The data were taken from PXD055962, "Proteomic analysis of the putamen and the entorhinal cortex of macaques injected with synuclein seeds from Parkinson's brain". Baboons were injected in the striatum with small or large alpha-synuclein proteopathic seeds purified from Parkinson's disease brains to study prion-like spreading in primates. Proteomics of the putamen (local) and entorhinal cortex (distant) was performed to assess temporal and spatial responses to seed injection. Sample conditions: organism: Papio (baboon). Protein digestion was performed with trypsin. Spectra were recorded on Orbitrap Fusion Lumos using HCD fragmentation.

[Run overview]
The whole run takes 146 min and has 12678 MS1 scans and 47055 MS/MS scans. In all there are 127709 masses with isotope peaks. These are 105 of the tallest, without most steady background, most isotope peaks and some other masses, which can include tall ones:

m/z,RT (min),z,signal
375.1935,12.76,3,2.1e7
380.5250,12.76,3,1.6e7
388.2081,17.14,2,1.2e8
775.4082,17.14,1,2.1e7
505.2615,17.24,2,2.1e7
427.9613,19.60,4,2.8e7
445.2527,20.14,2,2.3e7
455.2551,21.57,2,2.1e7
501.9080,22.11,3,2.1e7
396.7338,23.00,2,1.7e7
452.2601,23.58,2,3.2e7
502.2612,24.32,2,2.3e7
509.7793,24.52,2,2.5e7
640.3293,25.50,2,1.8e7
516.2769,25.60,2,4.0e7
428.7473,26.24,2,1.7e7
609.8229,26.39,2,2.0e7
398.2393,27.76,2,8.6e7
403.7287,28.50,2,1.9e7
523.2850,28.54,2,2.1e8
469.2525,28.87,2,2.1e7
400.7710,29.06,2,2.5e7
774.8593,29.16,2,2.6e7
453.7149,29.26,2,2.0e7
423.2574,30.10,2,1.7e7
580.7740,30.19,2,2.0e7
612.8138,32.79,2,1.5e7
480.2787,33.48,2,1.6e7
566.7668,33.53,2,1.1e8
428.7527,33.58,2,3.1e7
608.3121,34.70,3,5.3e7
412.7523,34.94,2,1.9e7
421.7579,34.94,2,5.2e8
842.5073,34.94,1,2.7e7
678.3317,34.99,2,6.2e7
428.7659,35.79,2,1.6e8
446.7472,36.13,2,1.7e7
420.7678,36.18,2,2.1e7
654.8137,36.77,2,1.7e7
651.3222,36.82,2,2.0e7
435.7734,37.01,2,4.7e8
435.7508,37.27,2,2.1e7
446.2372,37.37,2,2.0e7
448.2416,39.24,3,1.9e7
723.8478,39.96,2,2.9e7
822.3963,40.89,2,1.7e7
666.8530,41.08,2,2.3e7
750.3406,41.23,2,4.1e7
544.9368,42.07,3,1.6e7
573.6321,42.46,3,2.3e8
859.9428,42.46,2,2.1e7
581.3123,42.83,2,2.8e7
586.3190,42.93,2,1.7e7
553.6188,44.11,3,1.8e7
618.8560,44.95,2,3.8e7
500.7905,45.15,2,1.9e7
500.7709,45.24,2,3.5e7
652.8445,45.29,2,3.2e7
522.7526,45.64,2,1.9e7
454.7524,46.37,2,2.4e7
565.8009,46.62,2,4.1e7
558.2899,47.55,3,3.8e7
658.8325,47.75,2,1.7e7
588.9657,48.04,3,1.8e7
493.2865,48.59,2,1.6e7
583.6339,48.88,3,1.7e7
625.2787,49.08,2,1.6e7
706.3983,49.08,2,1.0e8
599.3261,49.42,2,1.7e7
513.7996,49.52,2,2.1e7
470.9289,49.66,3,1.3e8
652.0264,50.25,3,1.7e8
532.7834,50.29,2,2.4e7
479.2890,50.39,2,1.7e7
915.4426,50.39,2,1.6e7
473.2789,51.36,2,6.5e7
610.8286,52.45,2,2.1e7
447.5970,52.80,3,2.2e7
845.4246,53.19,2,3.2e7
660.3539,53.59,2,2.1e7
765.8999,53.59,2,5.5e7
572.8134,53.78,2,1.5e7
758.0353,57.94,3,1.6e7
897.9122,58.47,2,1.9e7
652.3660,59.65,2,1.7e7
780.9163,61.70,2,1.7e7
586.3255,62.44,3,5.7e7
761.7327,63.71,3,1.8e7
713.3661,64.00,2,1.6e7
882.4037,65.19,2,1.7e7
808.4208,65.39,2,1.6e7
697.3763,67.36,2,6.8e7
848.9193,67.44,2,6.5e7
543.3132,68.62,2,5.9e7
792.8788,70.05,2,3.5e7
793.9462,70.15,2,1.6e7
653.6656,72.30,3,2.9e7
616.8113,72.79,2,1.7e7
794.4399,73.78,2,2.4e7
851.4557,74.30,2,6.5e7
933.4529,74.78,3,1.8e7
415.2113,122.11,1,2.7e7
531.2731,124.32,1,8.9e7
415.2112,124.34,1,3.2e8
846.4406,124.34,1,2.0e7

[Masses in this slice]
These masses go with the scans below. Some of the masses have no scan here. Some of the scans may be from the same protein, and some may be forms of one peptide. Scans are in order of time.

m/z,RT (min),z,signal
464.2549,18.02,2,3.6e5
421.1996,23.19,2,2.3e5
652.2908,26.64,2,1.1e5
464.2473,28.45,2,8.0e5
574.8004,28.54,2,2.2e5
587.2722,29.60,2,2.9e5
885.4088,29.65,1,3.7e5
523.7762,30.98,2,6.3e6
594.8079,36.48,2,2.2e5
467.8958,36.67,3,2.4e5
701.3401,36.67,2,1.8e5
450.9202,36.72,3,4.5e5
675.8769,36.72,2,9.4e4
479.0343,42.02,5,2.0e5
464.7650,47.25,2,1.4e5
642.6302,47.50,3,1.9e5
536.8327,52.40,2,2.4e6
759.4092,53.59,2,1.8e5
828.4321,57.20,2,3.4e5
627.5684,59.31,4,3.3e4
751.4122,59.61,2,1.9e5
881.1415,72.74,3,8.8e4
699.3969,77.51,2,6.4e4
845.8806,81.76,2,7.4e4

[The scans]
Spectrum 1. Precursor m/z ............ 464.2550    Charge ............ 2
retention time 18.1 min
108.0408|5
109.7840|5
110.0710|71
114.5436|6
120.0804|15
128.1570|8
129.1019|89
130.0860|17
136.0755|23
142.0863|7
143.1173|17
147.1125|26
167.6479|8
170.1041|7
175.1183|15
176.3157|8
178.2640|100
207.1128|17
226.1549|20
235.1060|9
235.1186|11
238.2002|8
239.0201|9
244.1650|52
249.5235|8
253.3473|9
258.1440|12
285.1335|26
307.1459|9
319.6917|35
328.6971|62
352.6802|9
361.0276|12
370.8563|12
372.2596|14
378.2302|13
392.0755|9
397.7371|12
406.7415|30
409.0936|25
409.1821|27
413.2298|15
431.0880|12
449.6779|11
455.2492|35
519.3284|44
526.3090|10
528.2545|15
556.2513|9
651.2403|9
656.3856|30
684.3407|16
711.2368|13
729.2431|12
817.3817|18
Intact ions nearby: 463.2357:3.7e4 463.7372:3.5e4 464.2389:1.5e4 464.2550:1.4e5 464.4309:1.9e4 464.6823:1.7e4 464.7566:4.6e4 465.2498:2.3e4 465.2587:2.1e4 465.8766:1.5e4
Leading candidate: DGVHFKPK (0.99)
Fragment assignments: 129.1019 is y1-18, 110.0710 is imm(H), 328.6971 is y5^2+, 244.1650 is y2, 519.3284 is y4, 455.2492 is precursor-18^2+, 406.7415 is y7^2+, 656.3856 is y5, 409.1821 is b4, 147.1125 is y1, 285.1335 is HF internal, 226.1549 is y2-18, 130.0860 is y1-17, 684.3407 is b6, 120.0804 is imm(F), 528.2545 is a5, 413.2298 is HFK internal, 372.2596 is y3, 378.2302 is y6^2+, 556.2513 is b5

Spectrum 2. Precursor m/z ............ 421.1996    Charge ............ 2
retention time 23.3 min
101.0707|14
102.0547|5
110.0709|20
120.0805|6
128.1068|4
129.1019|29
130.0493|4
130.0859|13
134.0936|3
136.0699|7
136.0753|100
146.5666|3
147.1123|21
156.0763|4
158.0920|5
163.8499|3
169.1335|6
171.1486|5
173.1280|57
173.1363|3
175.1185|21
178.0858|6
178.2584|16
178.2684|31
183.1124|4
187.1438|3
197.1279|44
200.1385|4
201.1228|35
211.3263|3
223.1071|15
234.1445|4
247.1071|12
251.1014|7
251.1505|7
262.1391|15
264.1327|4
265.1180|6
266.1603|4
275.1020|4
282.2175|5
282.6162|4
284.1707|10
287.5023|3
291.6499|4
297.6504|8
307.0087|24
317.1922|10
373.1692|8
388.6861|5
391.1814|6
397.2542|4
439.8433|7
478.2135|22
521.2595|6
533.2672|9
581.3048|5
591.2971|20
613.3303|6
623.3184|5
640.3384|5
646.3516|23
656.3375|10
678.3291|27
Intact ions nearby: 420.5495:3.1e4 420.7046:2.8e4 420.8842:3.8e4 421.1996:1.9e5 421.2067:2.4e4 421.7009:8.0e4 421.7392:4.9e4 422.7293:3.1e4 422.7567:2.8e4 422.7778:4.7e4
Leading candidate: YSLSEDK (0.99)
Fragment assignments: 136.0753 is imm(Y), 129.1019 is y1-18, 678.3291 is y6, 478.2135 is y4, 147.1123 is y1, 591.2971 is y5, 223.1071 is a2, 262.1391 is y2, 130.0859 is y1-17, 373.1692 is y3-18, 251.1014 is b2, 391.1814 is y3, 102.0547 is imm(E)

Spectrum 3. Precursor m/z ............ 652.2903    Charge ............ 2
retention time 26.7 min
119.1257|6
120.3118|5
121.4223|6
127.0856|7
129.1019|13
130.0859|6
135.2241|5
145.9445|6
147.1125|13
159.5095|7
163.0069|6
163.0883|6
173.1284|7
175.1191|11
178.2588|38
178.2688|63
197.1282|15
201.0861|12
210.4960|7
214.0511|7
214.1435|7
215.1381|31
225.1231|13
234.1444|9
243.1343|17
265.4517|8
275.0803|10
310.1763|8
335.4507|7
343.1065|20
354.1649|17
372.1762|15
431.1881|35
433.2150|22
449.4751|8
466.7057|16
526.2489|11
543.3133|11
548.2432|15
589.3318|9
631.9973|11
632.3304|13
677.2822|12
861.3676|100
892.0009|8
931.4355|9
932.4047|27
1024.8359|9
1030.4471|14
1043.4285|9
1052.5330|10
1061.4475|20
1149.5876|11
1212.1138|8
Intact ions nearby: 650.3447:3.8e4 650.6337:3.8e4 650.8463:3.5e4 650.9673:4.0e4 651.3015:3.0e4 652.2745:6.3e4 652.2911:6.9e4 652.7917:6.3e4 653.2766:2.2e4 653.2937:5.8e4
Leading candidate: ELEAPSEDNSGR (0.99)
Fragment assignments: 861.3676 is y8, 431.1881 is y8^2+, 215.1381 is a2, 932.4047 is y9, 433.2150 is y4, 1061.4475 is y10, 243.1343 is b2, 354.1649 is b3-18, 466.7057 is y9^2+, 372.1762 is b3, 548.2432 is y5, 225.1231 is b2-18, 201.0861 is EA internal, 677.2822 is y6, 175.1191 is y1, 1043.4285 is y10-18

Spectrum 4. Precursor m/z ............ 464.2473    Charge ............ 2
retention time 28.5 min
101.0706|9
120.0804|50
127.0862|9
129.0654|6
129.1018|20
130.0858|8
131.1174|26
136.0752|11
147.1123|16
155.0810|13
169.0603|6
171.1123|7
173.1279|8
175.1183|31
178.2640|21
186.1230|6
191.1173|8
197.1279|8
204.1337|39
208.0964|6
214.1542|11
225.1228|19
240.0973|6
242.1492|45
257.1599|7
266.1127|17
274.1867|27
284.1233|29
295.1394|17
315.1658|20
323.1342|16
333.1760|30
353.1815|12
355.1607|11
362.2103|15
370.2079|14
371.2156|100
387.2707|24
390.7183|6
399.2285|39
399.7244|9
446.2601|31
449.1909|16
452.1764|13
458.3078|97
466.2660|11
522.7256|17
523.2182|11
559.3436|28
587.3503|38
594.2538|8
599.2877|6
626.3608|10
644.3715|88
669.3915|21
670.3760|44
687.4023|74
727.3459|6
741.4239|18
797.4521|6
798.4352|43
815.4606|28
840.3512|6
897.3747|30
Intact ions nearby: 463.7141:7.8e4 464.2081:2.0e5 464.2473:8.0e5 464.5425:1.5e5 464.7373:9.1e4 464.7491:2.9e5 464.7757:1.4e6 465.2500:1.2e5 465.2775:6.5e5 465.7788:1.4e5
Leading candidate: EGPGEAIVR (0.99)
Fragment assignments: 371.2156 is y7^2+, 458.3078 is y4, 644.3715 is y6, 587.3503 is y5, 175.1183 is y1, 284.1233 is b3, 274.1867 is y2, 387.2707 is y3, 741.4239 is y7, 266.1127 is b3-18, 323.1342 is b4-18, 362.2103 is y7-18^2+, 155.0810 is GP internal, 452.1764 is b5-18, 523.2182 is b6-18, 355.1607 is PGEA internal, 626.3608 is y6-18, 127.0862 is GP-28 internal, 399.7244 is y8^2+, 257.1599 is y2-17, 169.0603 is b2-18, 390.7183 is y8-18^2+

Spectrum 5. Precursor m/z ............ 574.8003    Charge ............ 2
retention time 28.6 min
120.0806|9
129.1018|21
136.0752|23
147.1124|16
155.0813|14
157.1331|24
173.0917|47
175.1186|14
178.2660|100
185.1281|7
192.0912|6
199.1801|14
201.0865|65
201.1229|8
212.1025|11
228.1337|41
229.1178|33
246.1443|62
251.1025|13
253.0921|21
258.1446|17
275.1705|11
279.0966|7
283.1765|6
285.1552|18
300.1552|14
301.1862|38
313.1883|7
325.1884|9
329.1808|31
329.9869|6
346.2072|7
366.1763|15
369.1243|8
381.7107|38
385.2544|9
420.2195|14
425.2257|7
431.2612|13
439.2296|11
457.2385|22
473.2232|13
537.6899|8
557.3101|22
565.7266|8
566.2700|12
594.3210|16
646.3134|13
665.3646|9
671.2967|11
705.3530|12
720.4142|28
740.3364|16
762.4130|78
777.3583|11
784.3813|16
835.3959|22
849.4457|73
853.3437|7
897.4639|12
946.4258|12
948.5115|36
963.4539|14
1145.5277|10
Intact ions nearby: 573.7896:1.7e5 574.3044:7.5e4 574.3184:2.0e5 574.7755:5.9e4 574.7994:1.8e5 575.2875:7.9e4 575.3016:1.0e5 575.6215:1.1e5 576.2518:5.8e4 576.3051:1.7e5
Leading candidate: AEVSPAYGVQK (0.99)
Fragment assignments: 762.4130 is y7, 849.4457 is y8, 201.0865 is b2, 173.0917 is a2, 381.7107 is y7^2+, 948.5115 is y9, 136.0752 is imm(Y), 129.1018 is y1-18, 285.1552 is GVQ internal, 258.1446 is y2-17, 594.3210 is y5, 147.1124 is y1, 300.1552 is b3, 431.2612 is y4, 275.1705 is y2, 665.3646 is y6, 425.2257 is y8^2+

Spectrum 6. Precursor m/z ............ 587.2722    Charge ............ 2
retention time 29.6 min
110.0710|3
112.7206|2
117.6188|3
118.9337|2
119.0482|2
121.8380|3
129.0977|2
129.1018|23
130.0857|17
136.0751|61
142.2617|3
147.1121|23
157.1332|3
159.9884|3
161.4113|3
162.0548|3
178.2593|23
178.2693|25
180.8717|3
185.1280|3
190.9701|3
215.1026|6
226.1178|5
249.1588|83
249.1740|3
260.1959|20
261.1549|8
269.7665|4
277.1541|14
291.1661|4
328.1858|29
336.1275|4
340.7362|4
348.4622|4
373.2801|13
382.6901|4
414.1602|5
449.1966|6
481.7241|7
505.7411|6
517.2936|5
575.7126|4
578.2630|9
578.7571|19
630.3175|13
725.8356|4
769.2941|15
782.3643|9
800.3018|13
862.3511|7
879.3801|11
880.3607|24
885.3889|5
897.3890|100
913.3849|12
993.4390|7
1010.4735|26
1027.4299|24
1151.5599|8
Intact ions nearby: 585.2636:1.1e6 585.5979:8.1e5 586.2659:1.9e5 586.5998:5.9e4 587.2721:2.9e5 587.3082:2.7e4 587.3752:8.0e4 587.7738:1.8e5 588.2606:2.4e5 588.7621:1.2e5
Leading candidate: unassigned

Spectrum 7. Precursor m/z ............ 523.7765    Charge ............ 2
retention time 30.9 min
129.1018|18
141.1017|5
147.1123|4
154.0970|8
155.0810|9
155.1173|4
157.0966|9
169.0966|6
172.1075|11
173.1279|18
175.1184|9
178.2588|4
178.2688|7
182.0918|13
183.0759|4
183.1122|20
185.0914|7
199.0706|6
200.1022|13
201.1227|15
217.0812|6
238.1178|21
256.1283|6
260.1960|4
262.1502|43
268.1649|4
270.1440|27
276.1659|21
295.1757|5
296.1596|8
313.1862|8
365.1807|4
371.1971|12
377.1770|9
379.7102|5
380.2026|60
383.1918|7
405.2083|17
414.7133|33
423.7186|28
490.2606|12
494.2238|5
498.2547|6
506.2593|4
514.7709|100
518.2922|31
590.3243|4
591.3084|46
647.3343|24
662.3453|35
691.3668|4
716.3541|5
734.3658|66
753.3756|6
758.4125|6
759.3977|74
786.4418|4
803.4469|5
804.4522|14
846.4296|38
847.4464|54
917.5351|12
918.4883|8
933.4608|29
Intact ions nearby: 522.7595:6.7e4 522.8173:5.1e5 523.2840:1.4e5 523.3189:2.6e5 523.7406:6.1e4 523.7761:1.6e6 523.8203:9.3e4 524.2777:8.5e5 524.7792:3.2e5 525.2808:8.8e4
Leading candidate: QALSEIETR (0.99)
Fragment assignments: 514.7709 is precursor-18^2+, 734.3658 is y6, 847.4464 is y7, 518.2922 is y4, 647.3343 is y5, 276.1659 is y2, 405.2083 is y3, 182.0918 is b2-18, 200.1022 is b2, 172.1075 is a2, 175.1184 is y1, 296.1596 is b3-17, 918.4883 is y8, 313.1862 is b3, 383.1918 is b4-17, 753.3756 is b7-18, 716.3541 is y6-18, 295.1757 is b3-18, 183.0759 is b2-17

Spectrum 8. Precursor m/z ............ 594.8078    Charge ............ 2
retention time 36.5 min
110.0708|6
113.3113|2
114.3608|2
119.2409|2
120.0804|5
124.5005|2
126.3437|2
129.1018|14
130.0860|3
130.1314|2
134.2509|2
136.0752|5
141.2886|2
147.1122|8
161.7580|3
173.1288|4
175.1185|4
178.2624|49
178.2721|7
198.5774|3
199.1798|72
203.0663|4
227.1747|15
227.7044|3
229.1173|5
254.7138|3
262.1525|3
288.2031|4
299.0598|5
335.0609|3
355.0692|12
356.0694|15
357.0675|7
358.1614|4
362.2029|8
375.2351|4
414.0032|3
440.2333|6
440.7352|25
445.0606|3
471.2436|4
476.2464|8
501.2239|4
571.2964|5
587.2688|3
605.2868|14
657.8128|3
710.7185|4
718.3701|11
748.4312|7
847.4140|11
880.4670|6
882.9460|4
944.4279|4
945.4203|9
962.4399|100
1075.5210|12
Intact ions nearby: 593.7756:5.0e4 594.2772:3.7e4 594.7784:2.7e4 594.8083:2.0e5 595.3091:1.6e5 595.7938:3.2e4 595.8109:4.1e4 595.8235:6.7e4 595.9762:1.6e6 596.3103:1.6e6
Leading candidate: LIDELENSQK (0.99)
Fragment assignments: 962.4399 is y8, 199.1798 is a2, 227.1747 is b2, 129.1018 is y1-18, 605.2868 is y5, 1075.5210 is y9, 718.3701 is y6, 847.4140 is y7, 945.4203 is y8-17, 476.2464 is y4, 147.1122 is y1, 362.2029 is y3, 229.1173 is ID internal, 944.4279 is y8-18, 358.1614 is IDE internal, 471.2436 is b4, 130.0860 is y1-17

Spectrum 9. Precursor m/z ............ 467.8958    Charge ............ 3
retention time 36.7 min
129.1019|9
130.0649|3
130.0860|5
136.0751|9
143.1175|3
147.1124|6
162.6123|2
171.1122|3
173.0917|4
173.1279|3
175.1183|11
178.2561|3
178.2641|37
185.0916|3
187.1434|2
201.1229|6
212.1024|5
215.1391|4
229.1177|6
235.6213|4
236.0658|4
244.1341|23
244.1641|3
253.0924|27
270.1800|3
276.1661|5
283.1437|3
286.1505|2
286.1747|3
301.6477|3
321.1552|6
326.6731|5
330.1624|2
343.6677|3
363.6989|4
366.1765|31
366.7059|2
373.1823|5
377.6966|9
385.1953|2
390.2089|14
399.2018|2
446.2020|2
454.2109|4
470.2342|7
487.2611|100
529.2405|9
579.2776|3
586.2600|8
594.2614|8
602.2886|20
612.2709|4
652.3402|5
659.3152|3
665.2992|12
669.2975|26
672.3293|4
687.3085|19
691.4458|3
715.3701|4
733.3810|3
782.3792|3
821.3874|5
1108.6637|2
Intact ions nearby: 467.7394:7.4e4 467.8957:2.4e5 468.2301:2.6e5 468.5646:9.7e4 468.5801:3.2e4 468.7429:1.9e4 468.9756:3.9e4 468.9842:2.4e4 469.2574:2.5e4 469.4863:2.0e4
Leading candidate: DHLYGTLDPNTR (0.99)
Fragment assignments: 487.2611 is y4, 366.1765 is b3, 253.0924 is b2, 669.2975 is b6-18, 244.1341 is y4^2+, 602.2886 is y5, 687.3085 is b6, 390.2089 is y3, 175.1183 is y1, 136.0751 is imm(Y), 529.2405 is b4, 586.2600 is b5, 470.2342 is y4-17, 229.1177 is LD internal, 201.1229 is LD-28 internal, 373.1823 is y3-17, 212.1024 is PN internal, 276.1661 is y2, 215.1391 is TL internal, 235.6213 is y4-17^2+, 715.3701 is y6, 301.6477 is y5^2+, 659.3152 is a6, 782.3792 is b7-18, 187.1434 is TL-28 internal, 330.1624 is TLD internal

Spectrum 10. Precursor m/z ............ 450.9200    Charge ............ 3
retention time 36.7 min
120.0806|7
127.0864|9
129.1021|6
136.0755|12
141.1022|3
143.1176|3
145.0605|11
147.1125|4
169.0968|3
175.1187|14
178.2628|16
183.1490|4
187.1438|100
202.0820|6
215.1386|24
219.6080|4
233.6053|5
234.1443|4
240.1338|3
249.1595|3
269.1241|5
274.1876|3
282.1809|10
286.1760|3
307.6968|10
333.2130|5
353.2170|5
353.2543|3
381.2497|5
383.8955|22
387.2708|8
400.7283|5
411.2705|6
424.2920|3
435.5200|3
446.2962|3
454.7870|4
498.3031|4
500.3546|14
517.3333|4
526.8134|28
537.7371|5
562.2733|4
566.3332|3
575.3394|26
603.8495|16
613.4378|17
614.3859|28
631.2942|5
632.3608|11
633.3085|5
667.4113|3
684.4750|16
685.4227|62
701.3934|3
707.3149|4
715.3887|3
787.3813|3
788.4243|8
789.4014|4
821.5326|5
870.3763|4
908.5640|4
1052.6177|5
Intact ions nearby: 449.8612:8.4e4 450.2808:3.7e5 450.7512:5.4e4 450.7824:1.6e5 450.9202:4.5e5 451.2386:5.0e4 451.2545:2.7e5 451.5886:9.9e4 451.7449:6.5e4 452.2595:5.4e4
Leading candidate: SGGPGSSHALLLVR (0.99)
Fragment assignments: 526.8134 is y10^2+, 575.3394 is y11^2+, 383.8955 is y11^3+, 613.4378 is y5, 603.8495 is y12^2+, 684.4750 is y6, 175.1187 is y1, 500.3546 is y4, 632.3608 is y13^2+, 145.0605 is b2, 387.2708 is y3, 411.2705 is y7^2+, 202.0820 is b3, 821.5326 is y7, 1052.6177 is y10, 269.1241 is GGPG internal, 908.5640 is y8, 498.3031 is y9^2+, 454.7870 is y8^2+, 566.3332 is y11-18^2+, 274.1876 is y2
Probably mixed in: TIAPALVSK, 2+, precursor 450.28. Ions: 147.1125 is y1, 215.1386 is b2, 234.1443 is y2, 286.1760 is b3, 333.2130 is y3, 446.2962 is y4, 517.3333 is y5, 614.3859 is y6, 685.4227 is y7

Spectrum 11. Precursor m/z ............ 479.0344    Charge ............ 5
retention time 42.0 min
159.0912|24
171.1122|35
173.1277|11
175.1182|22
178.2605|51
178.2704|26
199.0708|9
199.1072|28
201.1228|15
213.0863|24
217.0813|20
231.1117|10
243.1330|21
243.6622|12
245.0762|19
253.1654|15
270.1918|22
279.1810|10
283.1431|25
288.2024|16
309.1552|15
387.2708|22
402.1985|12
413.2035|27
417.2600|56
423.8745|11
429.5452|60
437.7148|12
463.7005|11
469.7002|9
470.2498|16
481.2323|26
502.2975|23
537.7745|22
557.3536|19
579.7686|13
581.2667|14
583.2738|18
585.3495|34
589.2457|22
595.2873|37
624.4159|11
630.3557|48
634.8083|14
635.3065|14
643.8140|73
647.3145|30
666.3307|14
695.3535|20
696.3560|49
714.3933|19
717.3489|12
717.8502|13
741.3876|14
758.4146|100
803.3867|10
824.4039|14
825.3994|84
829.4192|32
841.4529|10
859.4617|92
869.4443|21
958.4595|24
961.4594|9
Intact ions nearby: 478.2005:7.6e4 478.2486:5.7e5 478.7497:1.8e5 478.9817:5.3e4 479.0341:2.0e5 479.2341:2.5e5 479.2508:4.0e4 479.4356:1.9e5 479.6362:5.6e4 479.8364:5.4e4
Leading candidate: LRFPAEDEVPDLSAHNNHMAK (0.40) / something else (0.60)
Fragment assignments: 417.2600 is b3, 585.3495 is b5, 829.4192 is b7, 958.4595 is b8, 270.1918 is b2, 714.3933 is b6, 557.3536 is a5, 253.1654 is b2-17, 201.1228 is y2-17, 635.3065 is b11^2+, 717.8502 is y13^2+ 13C, 717.3489 is y13^2+

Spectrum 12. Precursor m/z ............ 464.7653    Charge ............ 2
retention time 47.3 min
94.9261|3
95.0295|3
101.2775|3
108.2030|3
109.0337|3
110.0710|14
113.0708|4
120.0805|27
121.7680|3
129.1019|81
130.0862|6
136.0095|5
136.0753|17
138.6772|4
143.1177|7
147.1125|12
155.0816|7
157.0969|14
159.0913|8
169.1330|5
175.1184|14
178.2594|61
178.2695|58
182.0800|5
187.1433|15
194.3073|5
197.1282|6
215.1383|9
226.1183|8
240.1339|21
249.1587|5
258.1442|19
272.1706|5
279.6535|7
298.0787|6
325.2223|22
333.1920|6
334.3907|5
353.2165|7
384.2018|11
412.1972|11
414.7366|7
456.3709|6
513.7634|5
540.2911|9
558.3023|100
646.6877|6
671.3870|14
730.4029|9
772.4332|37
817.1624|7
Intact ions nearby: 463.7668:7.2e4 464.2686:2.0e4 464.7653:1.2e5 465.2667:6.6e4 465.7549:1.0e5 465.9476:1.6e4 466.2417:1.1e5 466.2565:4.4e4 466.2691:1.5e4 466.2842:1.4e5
Leading candidate: GVTLPGAWK (0.99)
Fragment assignments: 558.3023 is y5, 129.1019 is a2, 772.4332 is y7, 240.1339 is b3-18, 258.1442 is b3, 187.1433 is TL-28 internal, 157.0969 is b2, 671.3870 is y6, 147.1125 is y1, 412.1972 is PGAW internal, 215.1383 is TL internal, 226.1183 is PGA internal, 159.0913 is imm(W), 279.6535 is y5^2+, 155.0816 is PG internal, 353.2165 is b4-18, 333.1920 is y2, 130.0862 is y1-17, 197.1282 is TL-18 internal

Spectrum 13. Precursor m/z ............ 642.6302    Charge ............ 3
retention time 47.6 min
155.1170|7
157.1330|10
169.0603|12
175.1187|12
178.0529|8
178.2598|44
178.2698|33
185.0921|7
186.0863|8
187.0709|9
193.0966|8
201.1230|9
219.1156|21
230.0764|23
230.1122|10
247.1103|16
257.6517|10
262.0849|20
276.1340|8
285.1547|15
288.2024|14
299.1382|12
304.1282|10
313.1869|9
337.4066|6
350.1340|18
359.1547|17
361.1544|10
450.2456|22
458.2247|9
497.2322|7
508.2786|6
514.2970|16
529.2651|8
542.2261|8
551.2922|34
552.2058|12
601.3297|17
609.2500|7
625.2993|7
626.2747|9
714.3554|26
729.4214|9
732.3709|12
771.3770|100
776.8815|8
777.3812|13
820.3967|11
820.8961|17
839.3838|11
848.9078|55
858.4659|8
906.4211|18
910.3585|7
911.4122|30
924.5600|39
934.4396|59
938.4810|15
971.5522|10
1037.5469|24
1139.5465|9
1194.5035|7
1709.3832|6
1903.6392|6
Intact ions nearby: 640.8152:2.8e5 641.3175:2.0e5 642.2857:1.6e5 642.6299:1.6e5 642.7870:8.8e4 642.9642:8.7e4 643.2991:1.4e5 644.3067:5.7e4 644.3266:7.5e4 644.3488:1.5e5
Leading candidate: NDGSQERPYFMSPELR (0.99)
Fragment assignments: 848.9078 is y14^2+, 714.3554 is y6-18, 230.0764 is b2, 906.4211 is y15^2+, 820.8961 is y13^2+ 13C, 601.3297 is y5, 514.2970 is y4, 288.2024 is y2, 777.3812 is y12^2+ 13C, 732.3709 is y6, 175.1187 is y1, 820.3967 is y13^2+, 257.6517 is y4^2+, 1139.5465 is y9, 776.8815 is y12^2+

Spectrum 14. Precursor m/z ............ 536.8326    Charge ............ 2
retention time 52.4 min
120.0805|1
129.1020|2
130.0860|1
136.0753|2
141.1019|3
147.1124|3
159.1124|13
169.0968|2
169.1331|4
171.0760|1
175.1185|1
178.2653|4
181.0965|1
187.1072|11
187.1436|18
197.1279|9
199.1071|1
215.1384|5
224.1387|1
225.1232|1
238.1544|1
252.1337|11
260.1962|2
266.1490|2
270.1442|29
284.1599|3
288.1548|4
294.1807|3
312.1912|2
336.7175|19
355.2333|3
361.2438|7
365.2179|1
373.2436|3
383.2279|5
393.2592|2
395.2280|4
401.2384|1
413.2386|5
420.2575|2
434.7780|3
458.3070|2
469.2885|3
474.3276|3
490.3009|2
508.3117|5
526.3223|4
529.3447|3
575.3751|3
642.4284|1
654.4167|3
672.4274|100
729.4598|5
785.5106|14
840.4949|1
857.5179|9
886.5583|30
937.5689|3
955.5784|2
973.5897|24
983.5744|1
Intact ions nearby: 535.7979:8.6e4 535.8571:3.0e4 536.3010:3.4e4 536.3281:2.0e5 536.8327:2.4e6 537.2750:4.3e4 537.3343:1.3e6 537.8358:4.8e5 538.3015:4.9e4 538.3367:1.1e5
Leading candidate: VSTLPTITLK (0.99)
Fragment assignments: 672.4274 is y6, 886.5583 is y8, 270.1442 is b3-18, 973.5897 is y9, 336.7175 is y6^2+, 187.1436 is TL-28 internal, 785.5106 is y7, 159.1124 is a2, 187.1072 is b2, 197.1279 is TL-18 internal, 361.2438 is y3, 215.1384 is TL internal, 383.2279 is b4-18, 413.2386 is TLPT internal, 288.1548 is b3, 526.3223 is PTITL internal, 373.2436 is a4, 575.3751 is y5, 434.7780 is y8-18^2+, 654.4167 is y6-18, 474.3276 is y4, 147.1124 is y1, 294.1807 is TLP-18 internal, 955.5784 is y9-18, 169.0968 is b2-18, 312.1912 is TLP internal, 129.1020 is y1-18, 393.2592 is y7^2+, 260.1962 is y2, 199.1071 is PT internal, 401.2384 is b4, 181.0965 is PT-18 internal, 130.0860 is y1-17

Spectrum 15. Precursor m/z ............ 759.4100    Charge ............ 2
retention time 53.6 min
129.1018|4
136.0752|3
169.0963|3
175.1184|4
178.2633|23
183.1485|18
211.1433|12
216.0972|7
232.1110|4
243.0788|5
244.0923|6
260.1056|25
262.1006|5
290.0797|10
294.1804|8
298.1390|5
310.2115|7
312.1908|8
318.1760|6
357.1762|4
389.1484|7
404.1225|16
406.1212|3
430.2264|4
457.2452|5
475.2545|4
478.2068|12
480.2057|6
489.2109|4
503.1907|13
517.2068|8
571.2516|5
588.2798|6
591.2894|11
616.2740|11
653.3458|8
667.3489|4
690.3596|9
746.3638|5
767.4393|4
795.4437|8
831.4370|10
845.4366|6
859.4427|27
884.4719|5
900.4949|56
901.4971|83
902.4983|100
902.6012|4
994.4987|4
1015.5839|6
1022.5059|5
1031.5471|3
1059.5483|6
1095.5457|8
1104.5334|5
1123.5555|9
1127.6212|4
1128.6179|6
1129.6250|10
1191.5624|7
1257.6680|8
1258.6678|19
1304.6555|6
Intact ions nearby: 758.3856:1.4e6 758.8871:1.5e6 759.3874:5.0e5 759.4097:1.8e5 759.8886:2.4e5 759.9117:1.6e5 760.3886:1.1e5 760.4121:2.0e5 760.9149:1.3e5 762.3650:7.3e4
Leading candidate: LAPITYPQGLAM(+15.99)AR (0.90)
Fragment assignments: 859.4427 is y8, 1123.5555 is y10, 795.4437 is y8-64, 1059.5483 is y10-64, 1022.5059 is y9, 175.1184 is y1, 667.3489 is y12^2+, 430.2264 is y8^2+, 136.0752 is imm(Y)
Probably mixed in: SQLSC(+57.02)VVVDDIER, 2+, precursor 760.37. Ions: 216.0972 is b2, 746.3638 is y6, 845.4366 is y7, 1104.5334 is y9, 1191.5624 is y10, 1304.6555 is y11

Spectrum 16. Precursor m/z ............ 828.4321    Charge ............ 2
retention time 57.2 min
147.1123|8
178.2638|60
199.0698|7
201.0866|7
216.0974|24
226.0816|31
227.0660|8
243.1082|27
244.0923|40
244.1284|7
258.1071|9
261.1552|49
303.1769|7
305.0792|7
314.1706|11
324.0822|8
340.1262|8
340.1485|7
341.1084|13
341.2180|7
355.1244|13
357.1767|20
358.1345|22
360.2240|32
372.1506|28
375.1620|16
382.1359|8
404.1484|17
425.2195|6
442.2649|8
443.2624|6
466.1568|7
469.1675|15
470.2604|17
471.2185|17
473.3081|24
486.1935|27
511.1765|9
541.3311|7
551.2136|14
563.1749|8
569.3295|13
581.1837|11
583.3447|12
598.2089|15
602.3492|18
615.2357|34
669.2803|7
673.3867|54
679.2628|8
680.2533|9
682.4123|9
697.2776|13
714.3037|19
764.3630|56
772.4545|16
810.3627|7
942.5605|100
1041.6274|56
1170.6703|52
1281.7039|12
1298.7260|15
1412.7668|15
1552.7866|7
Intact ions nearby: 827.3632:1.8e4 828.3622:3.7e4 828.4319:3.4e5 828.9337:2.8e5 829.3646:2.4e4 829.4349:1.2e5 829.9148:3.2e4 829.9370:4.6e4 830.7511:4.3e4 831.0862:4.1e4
Leading candidate: NENQEVIGVAELVNK (0.99)
Fragment assignments: 942.5605 is y9, 1041.6274 is y10, 673.3867 is y6, 1170.6703 is y11, 261.1552 is y2, 244.0923 is b2, 615.2357 is b5, 360.2240 is y3, 226.0816 is b2-18, 372.1506 is ENQ internal, 243.1082 is NQ internal, 486.1935 is b4, 216.0974 is a2, 473.3081 is y4, 358.1345 is b3, 357.1767 is QEV internal, 714.3037 is b6, 602.3492 is y5, 470.2604 is QEVI internal, 471.2185 is NQEV internal, 772.4545 is y7, 598.2089 is b5-17, 1298.7260 is y12, 469.1675 is b4-17, 1412.7668 is y13, 697.2776 is b6-17, 341.1084 is b3-17, 1281.7039 is y12-17, 314.1706 is AEL internal, 258.1071 is QE internal, 340.1262 is b3-18, 227.0660 is b2-17, 147.1123 is y1, 810.3627 is b7-17, 201.0866 is AE internal, 244.1284 is y2-17, 341.2180 is IGVA internal

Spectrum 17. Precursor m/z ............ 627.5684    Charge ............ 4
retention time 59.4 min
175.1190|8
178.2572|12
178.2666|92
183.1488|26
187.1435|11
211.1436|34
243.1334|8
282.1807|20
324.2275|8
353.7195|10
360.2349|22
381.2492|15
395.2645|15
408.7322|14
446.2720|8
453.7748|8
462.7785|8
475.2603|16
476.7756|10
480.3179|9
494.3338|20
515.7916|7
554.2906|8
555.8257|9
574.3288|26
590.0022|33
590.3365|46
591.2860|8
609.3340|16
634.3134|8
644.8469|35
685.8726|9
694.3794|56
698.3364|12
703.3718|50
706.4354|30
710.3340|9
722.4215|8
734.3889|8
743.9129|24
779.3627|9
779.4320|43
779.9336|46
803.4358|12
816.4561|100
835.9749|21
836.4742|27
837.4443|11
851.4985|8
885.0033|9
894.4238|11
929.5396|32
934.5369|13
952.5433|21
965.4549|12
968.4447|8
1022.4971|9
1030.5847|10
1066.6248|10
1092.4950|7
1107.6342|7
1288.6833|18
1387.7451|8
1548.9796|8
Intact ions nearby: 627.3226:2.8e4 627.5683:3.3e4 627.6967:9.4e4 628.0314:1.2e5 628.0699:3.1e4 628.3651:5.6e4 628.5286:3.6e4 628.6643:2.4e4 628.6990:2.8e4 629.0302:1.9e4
Leading candidate: unassigned

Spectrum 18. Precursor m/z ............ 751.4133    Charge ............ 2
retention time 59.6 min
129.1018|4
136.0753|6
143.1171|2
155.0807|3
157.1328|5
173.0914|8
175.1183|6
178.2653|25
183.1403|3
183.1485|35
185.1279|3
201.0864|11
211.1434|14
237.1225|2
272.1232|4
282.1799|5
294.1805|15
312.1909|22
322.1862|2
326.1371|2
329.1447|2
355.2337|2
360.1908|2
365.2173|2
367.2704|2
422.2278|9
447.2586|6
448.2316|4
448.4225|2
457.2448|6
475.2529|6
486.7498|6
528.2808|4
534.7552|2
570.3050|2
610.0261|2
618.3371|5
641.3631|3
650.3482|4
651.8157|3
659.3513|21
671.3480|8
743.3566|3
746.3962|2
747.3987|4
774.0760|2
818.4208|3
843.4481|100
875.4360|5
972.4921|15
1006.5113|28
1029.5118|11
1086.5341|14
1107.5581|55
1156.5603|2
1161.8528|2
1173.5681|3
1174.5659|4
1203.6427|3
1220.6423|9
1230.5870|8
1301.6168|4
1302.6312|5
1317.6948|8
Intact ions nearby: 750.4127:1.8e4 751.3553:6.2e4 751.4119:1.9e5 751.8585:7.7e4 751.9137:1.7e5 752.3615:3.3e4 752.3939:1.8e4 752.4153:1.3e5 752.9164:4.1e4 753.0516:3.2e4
Relative to scan 15, this peptide measures about 15.99 Da lighter. The peaks in common include scan 15's y1. Shifted by that mass, divided by the ion's charge: scan 15's y8 to 843.4481, y8^2+ to 422.2278, y9 to 1006.5113, y10 to 1107.5581, y12^2+ to 659.3513.
Leading candidate: LAPITYPQGLAMAR (0.99)
Fragment assignments: 843.4481 is y8, 1107.5581 is y10, 183.1485 is PI-28 internal, 1006.5113 is y9, 312.1909 is PIT internal, 659.3513 is y12^2+, 294.1805 is PIT-18 internal, 211.1434 is PI internal, 1220.6423 is y11, 422.2278 is y8^2+, 1317.6948 is y12, 175.1183 is y1, 475.2529 is PITY internal, 136.0753 is imm(Y), 618.3371 is y6, 157.1328 is a2, 282.1799 is b3, 650.3482 is y12-18^2+, 448.2316 is y4, 185.1279 is b2, 641.3631 is b6-18, 746.3962 is y7
Probably mixed in: AEAGSGGPGFTFTFR, 2+, precursor 751.36. Ions: 201.0864 is b2, 272.1232 is b3, 322.1862 is y2, 329.1447 is b4, 570.3050 is y4, 671.3480 is y5, 818.4208 is y6, 875.4360 is y7, 972.4921 is y8, 1029.5118 is y9, 1086.5341 is y10, 1173.5681 is y11, 1230.5870 is y12, 1301.6168 is y13

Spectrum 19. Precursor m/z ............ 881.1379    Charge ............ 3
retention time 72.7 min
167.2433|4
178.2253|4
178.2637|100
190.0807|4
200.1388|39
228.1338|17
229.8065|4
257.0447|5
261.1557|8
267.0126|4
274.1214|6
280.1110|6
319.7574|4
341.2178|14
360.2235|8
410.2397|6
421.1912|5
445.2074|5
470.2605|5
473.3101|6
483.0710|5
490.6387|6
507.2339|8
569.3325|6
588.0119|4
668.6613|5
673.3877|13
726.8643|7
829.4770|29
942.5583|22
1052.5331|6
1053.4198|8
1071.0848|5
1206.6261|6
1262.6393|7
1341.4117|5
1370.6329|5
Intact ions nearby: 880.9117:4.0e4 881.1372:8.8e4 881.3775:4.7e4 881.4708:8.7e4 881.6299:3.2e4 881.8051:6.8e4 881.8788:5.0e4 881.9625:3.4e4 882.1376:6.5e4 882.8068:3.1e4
Relative to scan 16, this peptide measures about 985.54 Da heavier. Recurring here: that scan's y2, y3, y4, y6 and y9.
Leading candidate: NILC(+57.02)FPIKNENQEVIGVAELVNK (0.90)
Fragment assignments: 200.1388 is a2, 829.4770 is y8, 942.5583 is y9, 228.1338 is b2, 341.2178 is b3, 673.3877 is y6, 261.1557 is y2, 360.2235 is y3, 473.3101 is y4, 274.1214 is LC(+57.02) internal, 1071.0848 is y19^2+, 421.1912 is LC(+57.02)F internal, 470.2605 is QEVI internal

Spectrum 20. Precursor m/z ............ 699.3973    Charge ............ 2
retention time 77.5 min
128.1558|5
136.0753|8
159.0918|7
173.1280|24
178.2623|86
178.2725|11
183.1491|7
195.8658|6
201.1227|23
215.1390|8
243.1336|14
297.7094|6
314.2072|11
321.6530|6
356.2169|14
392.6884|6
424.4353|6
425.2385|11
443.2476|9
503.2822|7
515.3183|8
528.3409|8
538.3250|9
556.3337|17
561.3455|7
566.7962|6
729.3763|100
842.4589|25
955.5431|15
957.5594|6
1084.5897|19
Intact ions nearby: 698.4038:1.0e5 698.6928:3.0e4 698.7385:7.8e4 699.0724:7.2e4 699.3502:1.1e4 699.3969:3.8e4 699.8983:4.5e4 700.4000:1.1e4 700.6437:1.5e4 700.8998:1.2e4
Leading candidate: SLLELIPELNEK (0.99)
Fragment assignments: 729.3763 is y6, 842.4589 is y7, 173.1280 is a2, 201.1227 is b2, 1084.5897 is y9, 556.3337 is b5, 955.5431 is y8, 243.1336 is LE internal, 356.2169 is LLE internal, 425.2385 is b4-18, 314.2072 is b3, 538.3250 is b5-18, 443.2476 is b4, 215.1390 is LE-28 internal, 528.3409 is a5, 503.2822 is y4

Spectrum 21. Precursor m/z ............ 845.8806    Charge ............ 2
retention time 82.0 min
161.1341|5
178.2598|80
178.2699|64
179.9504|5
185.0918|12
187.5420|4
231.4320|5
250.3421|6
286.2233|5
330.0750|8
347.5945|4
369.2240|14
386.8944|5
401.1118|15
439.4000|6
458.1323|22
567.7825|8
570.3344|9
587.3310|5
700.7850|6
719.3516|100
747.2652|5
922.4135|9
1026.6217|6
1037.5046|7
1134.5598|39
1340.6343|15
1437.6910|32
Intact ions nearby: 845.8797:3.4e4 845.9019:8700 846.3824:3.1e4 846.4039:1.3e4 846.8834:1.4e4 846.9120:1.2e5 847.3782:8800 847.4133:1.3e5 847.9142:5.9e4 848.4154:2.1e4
Leading candidate: C(+39.99)EGAGVPPPAFEWYK (0.40) / something else (0.60)
Fragment assignments: 1134.5598 is y9, 458.1323 is b5, 401.1118 is b4, 330.0750 is b3, 567.7825 is y9^2+, 1037.5046 is y8

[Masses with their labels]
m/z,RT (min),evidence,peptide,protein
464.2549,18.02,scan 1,DGVHFKPK,L1CAM
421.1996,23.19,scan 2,YSLSEDK,PLXNA1
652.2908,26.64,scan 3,ELEAPSEDNSGR,BCAN
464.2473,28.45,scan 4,EGPGEAIVR,L1CAM
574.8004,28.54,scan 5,AEVSPAYGVQK,GHITM
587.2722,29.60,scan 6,unlabelled,-
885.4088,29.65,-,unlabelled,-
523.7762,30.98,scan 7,QALSEIETR,STX1A
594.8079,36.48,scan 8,LIDELENSQK,KIF21A
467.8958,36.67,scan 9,DHLYGTLDPNTR,DYNC1H1
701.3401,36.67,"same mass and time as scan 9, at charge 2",DHLYGTLDPNTR,DYNC1H1
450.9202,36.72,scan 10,SGGPGSSHALLLVR,LRPPRC
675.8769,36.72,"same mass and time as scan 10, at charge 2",SGGPGSSHALLLVR,LRPPRC
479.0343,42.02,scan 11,LRFPAEDEVPDLSAHNNHMAK (only a guess),-
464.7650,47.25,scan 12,GVTLPGAWK,SLC6A7
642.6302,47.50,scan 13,NDGSQERPYFMSPELR,SLC44A2
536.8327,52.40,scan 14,VSTLPTITLK,CTSD
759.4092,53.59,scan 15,LAPITYPQGLAM(+15.99)AR,a variant or close relative of RAC1
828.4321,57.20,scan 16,NENQEVIGVAELVNK,PDE2A
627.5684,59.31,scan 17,unlabelled,-
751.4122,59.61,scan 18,LAPITYPQGLAMAR,a variant or close relative of RAC1
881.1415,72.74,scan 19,NILC(+57.02)FPIKNENQEVIGVAELVNK,PDE2A
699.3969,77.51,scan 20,SLLELIPELNEK,LRPPRC
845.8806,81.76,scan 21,C(+39.99)EGAGVPPPAFEWYK (only a guess),"NEGR1, if the peptide is right"

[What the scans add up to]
- Scans 1 and 4: 2 peptides of Neural cell adhesion molecule L1 (L1CAM, A9CB47, Papio anubis). These scans cover residues 139-146 and 1066-1074 of its 1324 residues.
- Scans 10 and 20: 2 peptides of Leucine-rich PPR motif-containing protein, mitochondrial (LRPPRC, A0A096N260, Papio anubis). These scans cover residues 179-192 and 1373-1384 of its 1461 residues.
- Scans 16 and 19: 2 peptides of Phosphodiesterase (PDE2A, A0A2I3MVC2, Papio anubis). These scans cover residues 502-524 of its 942 residues.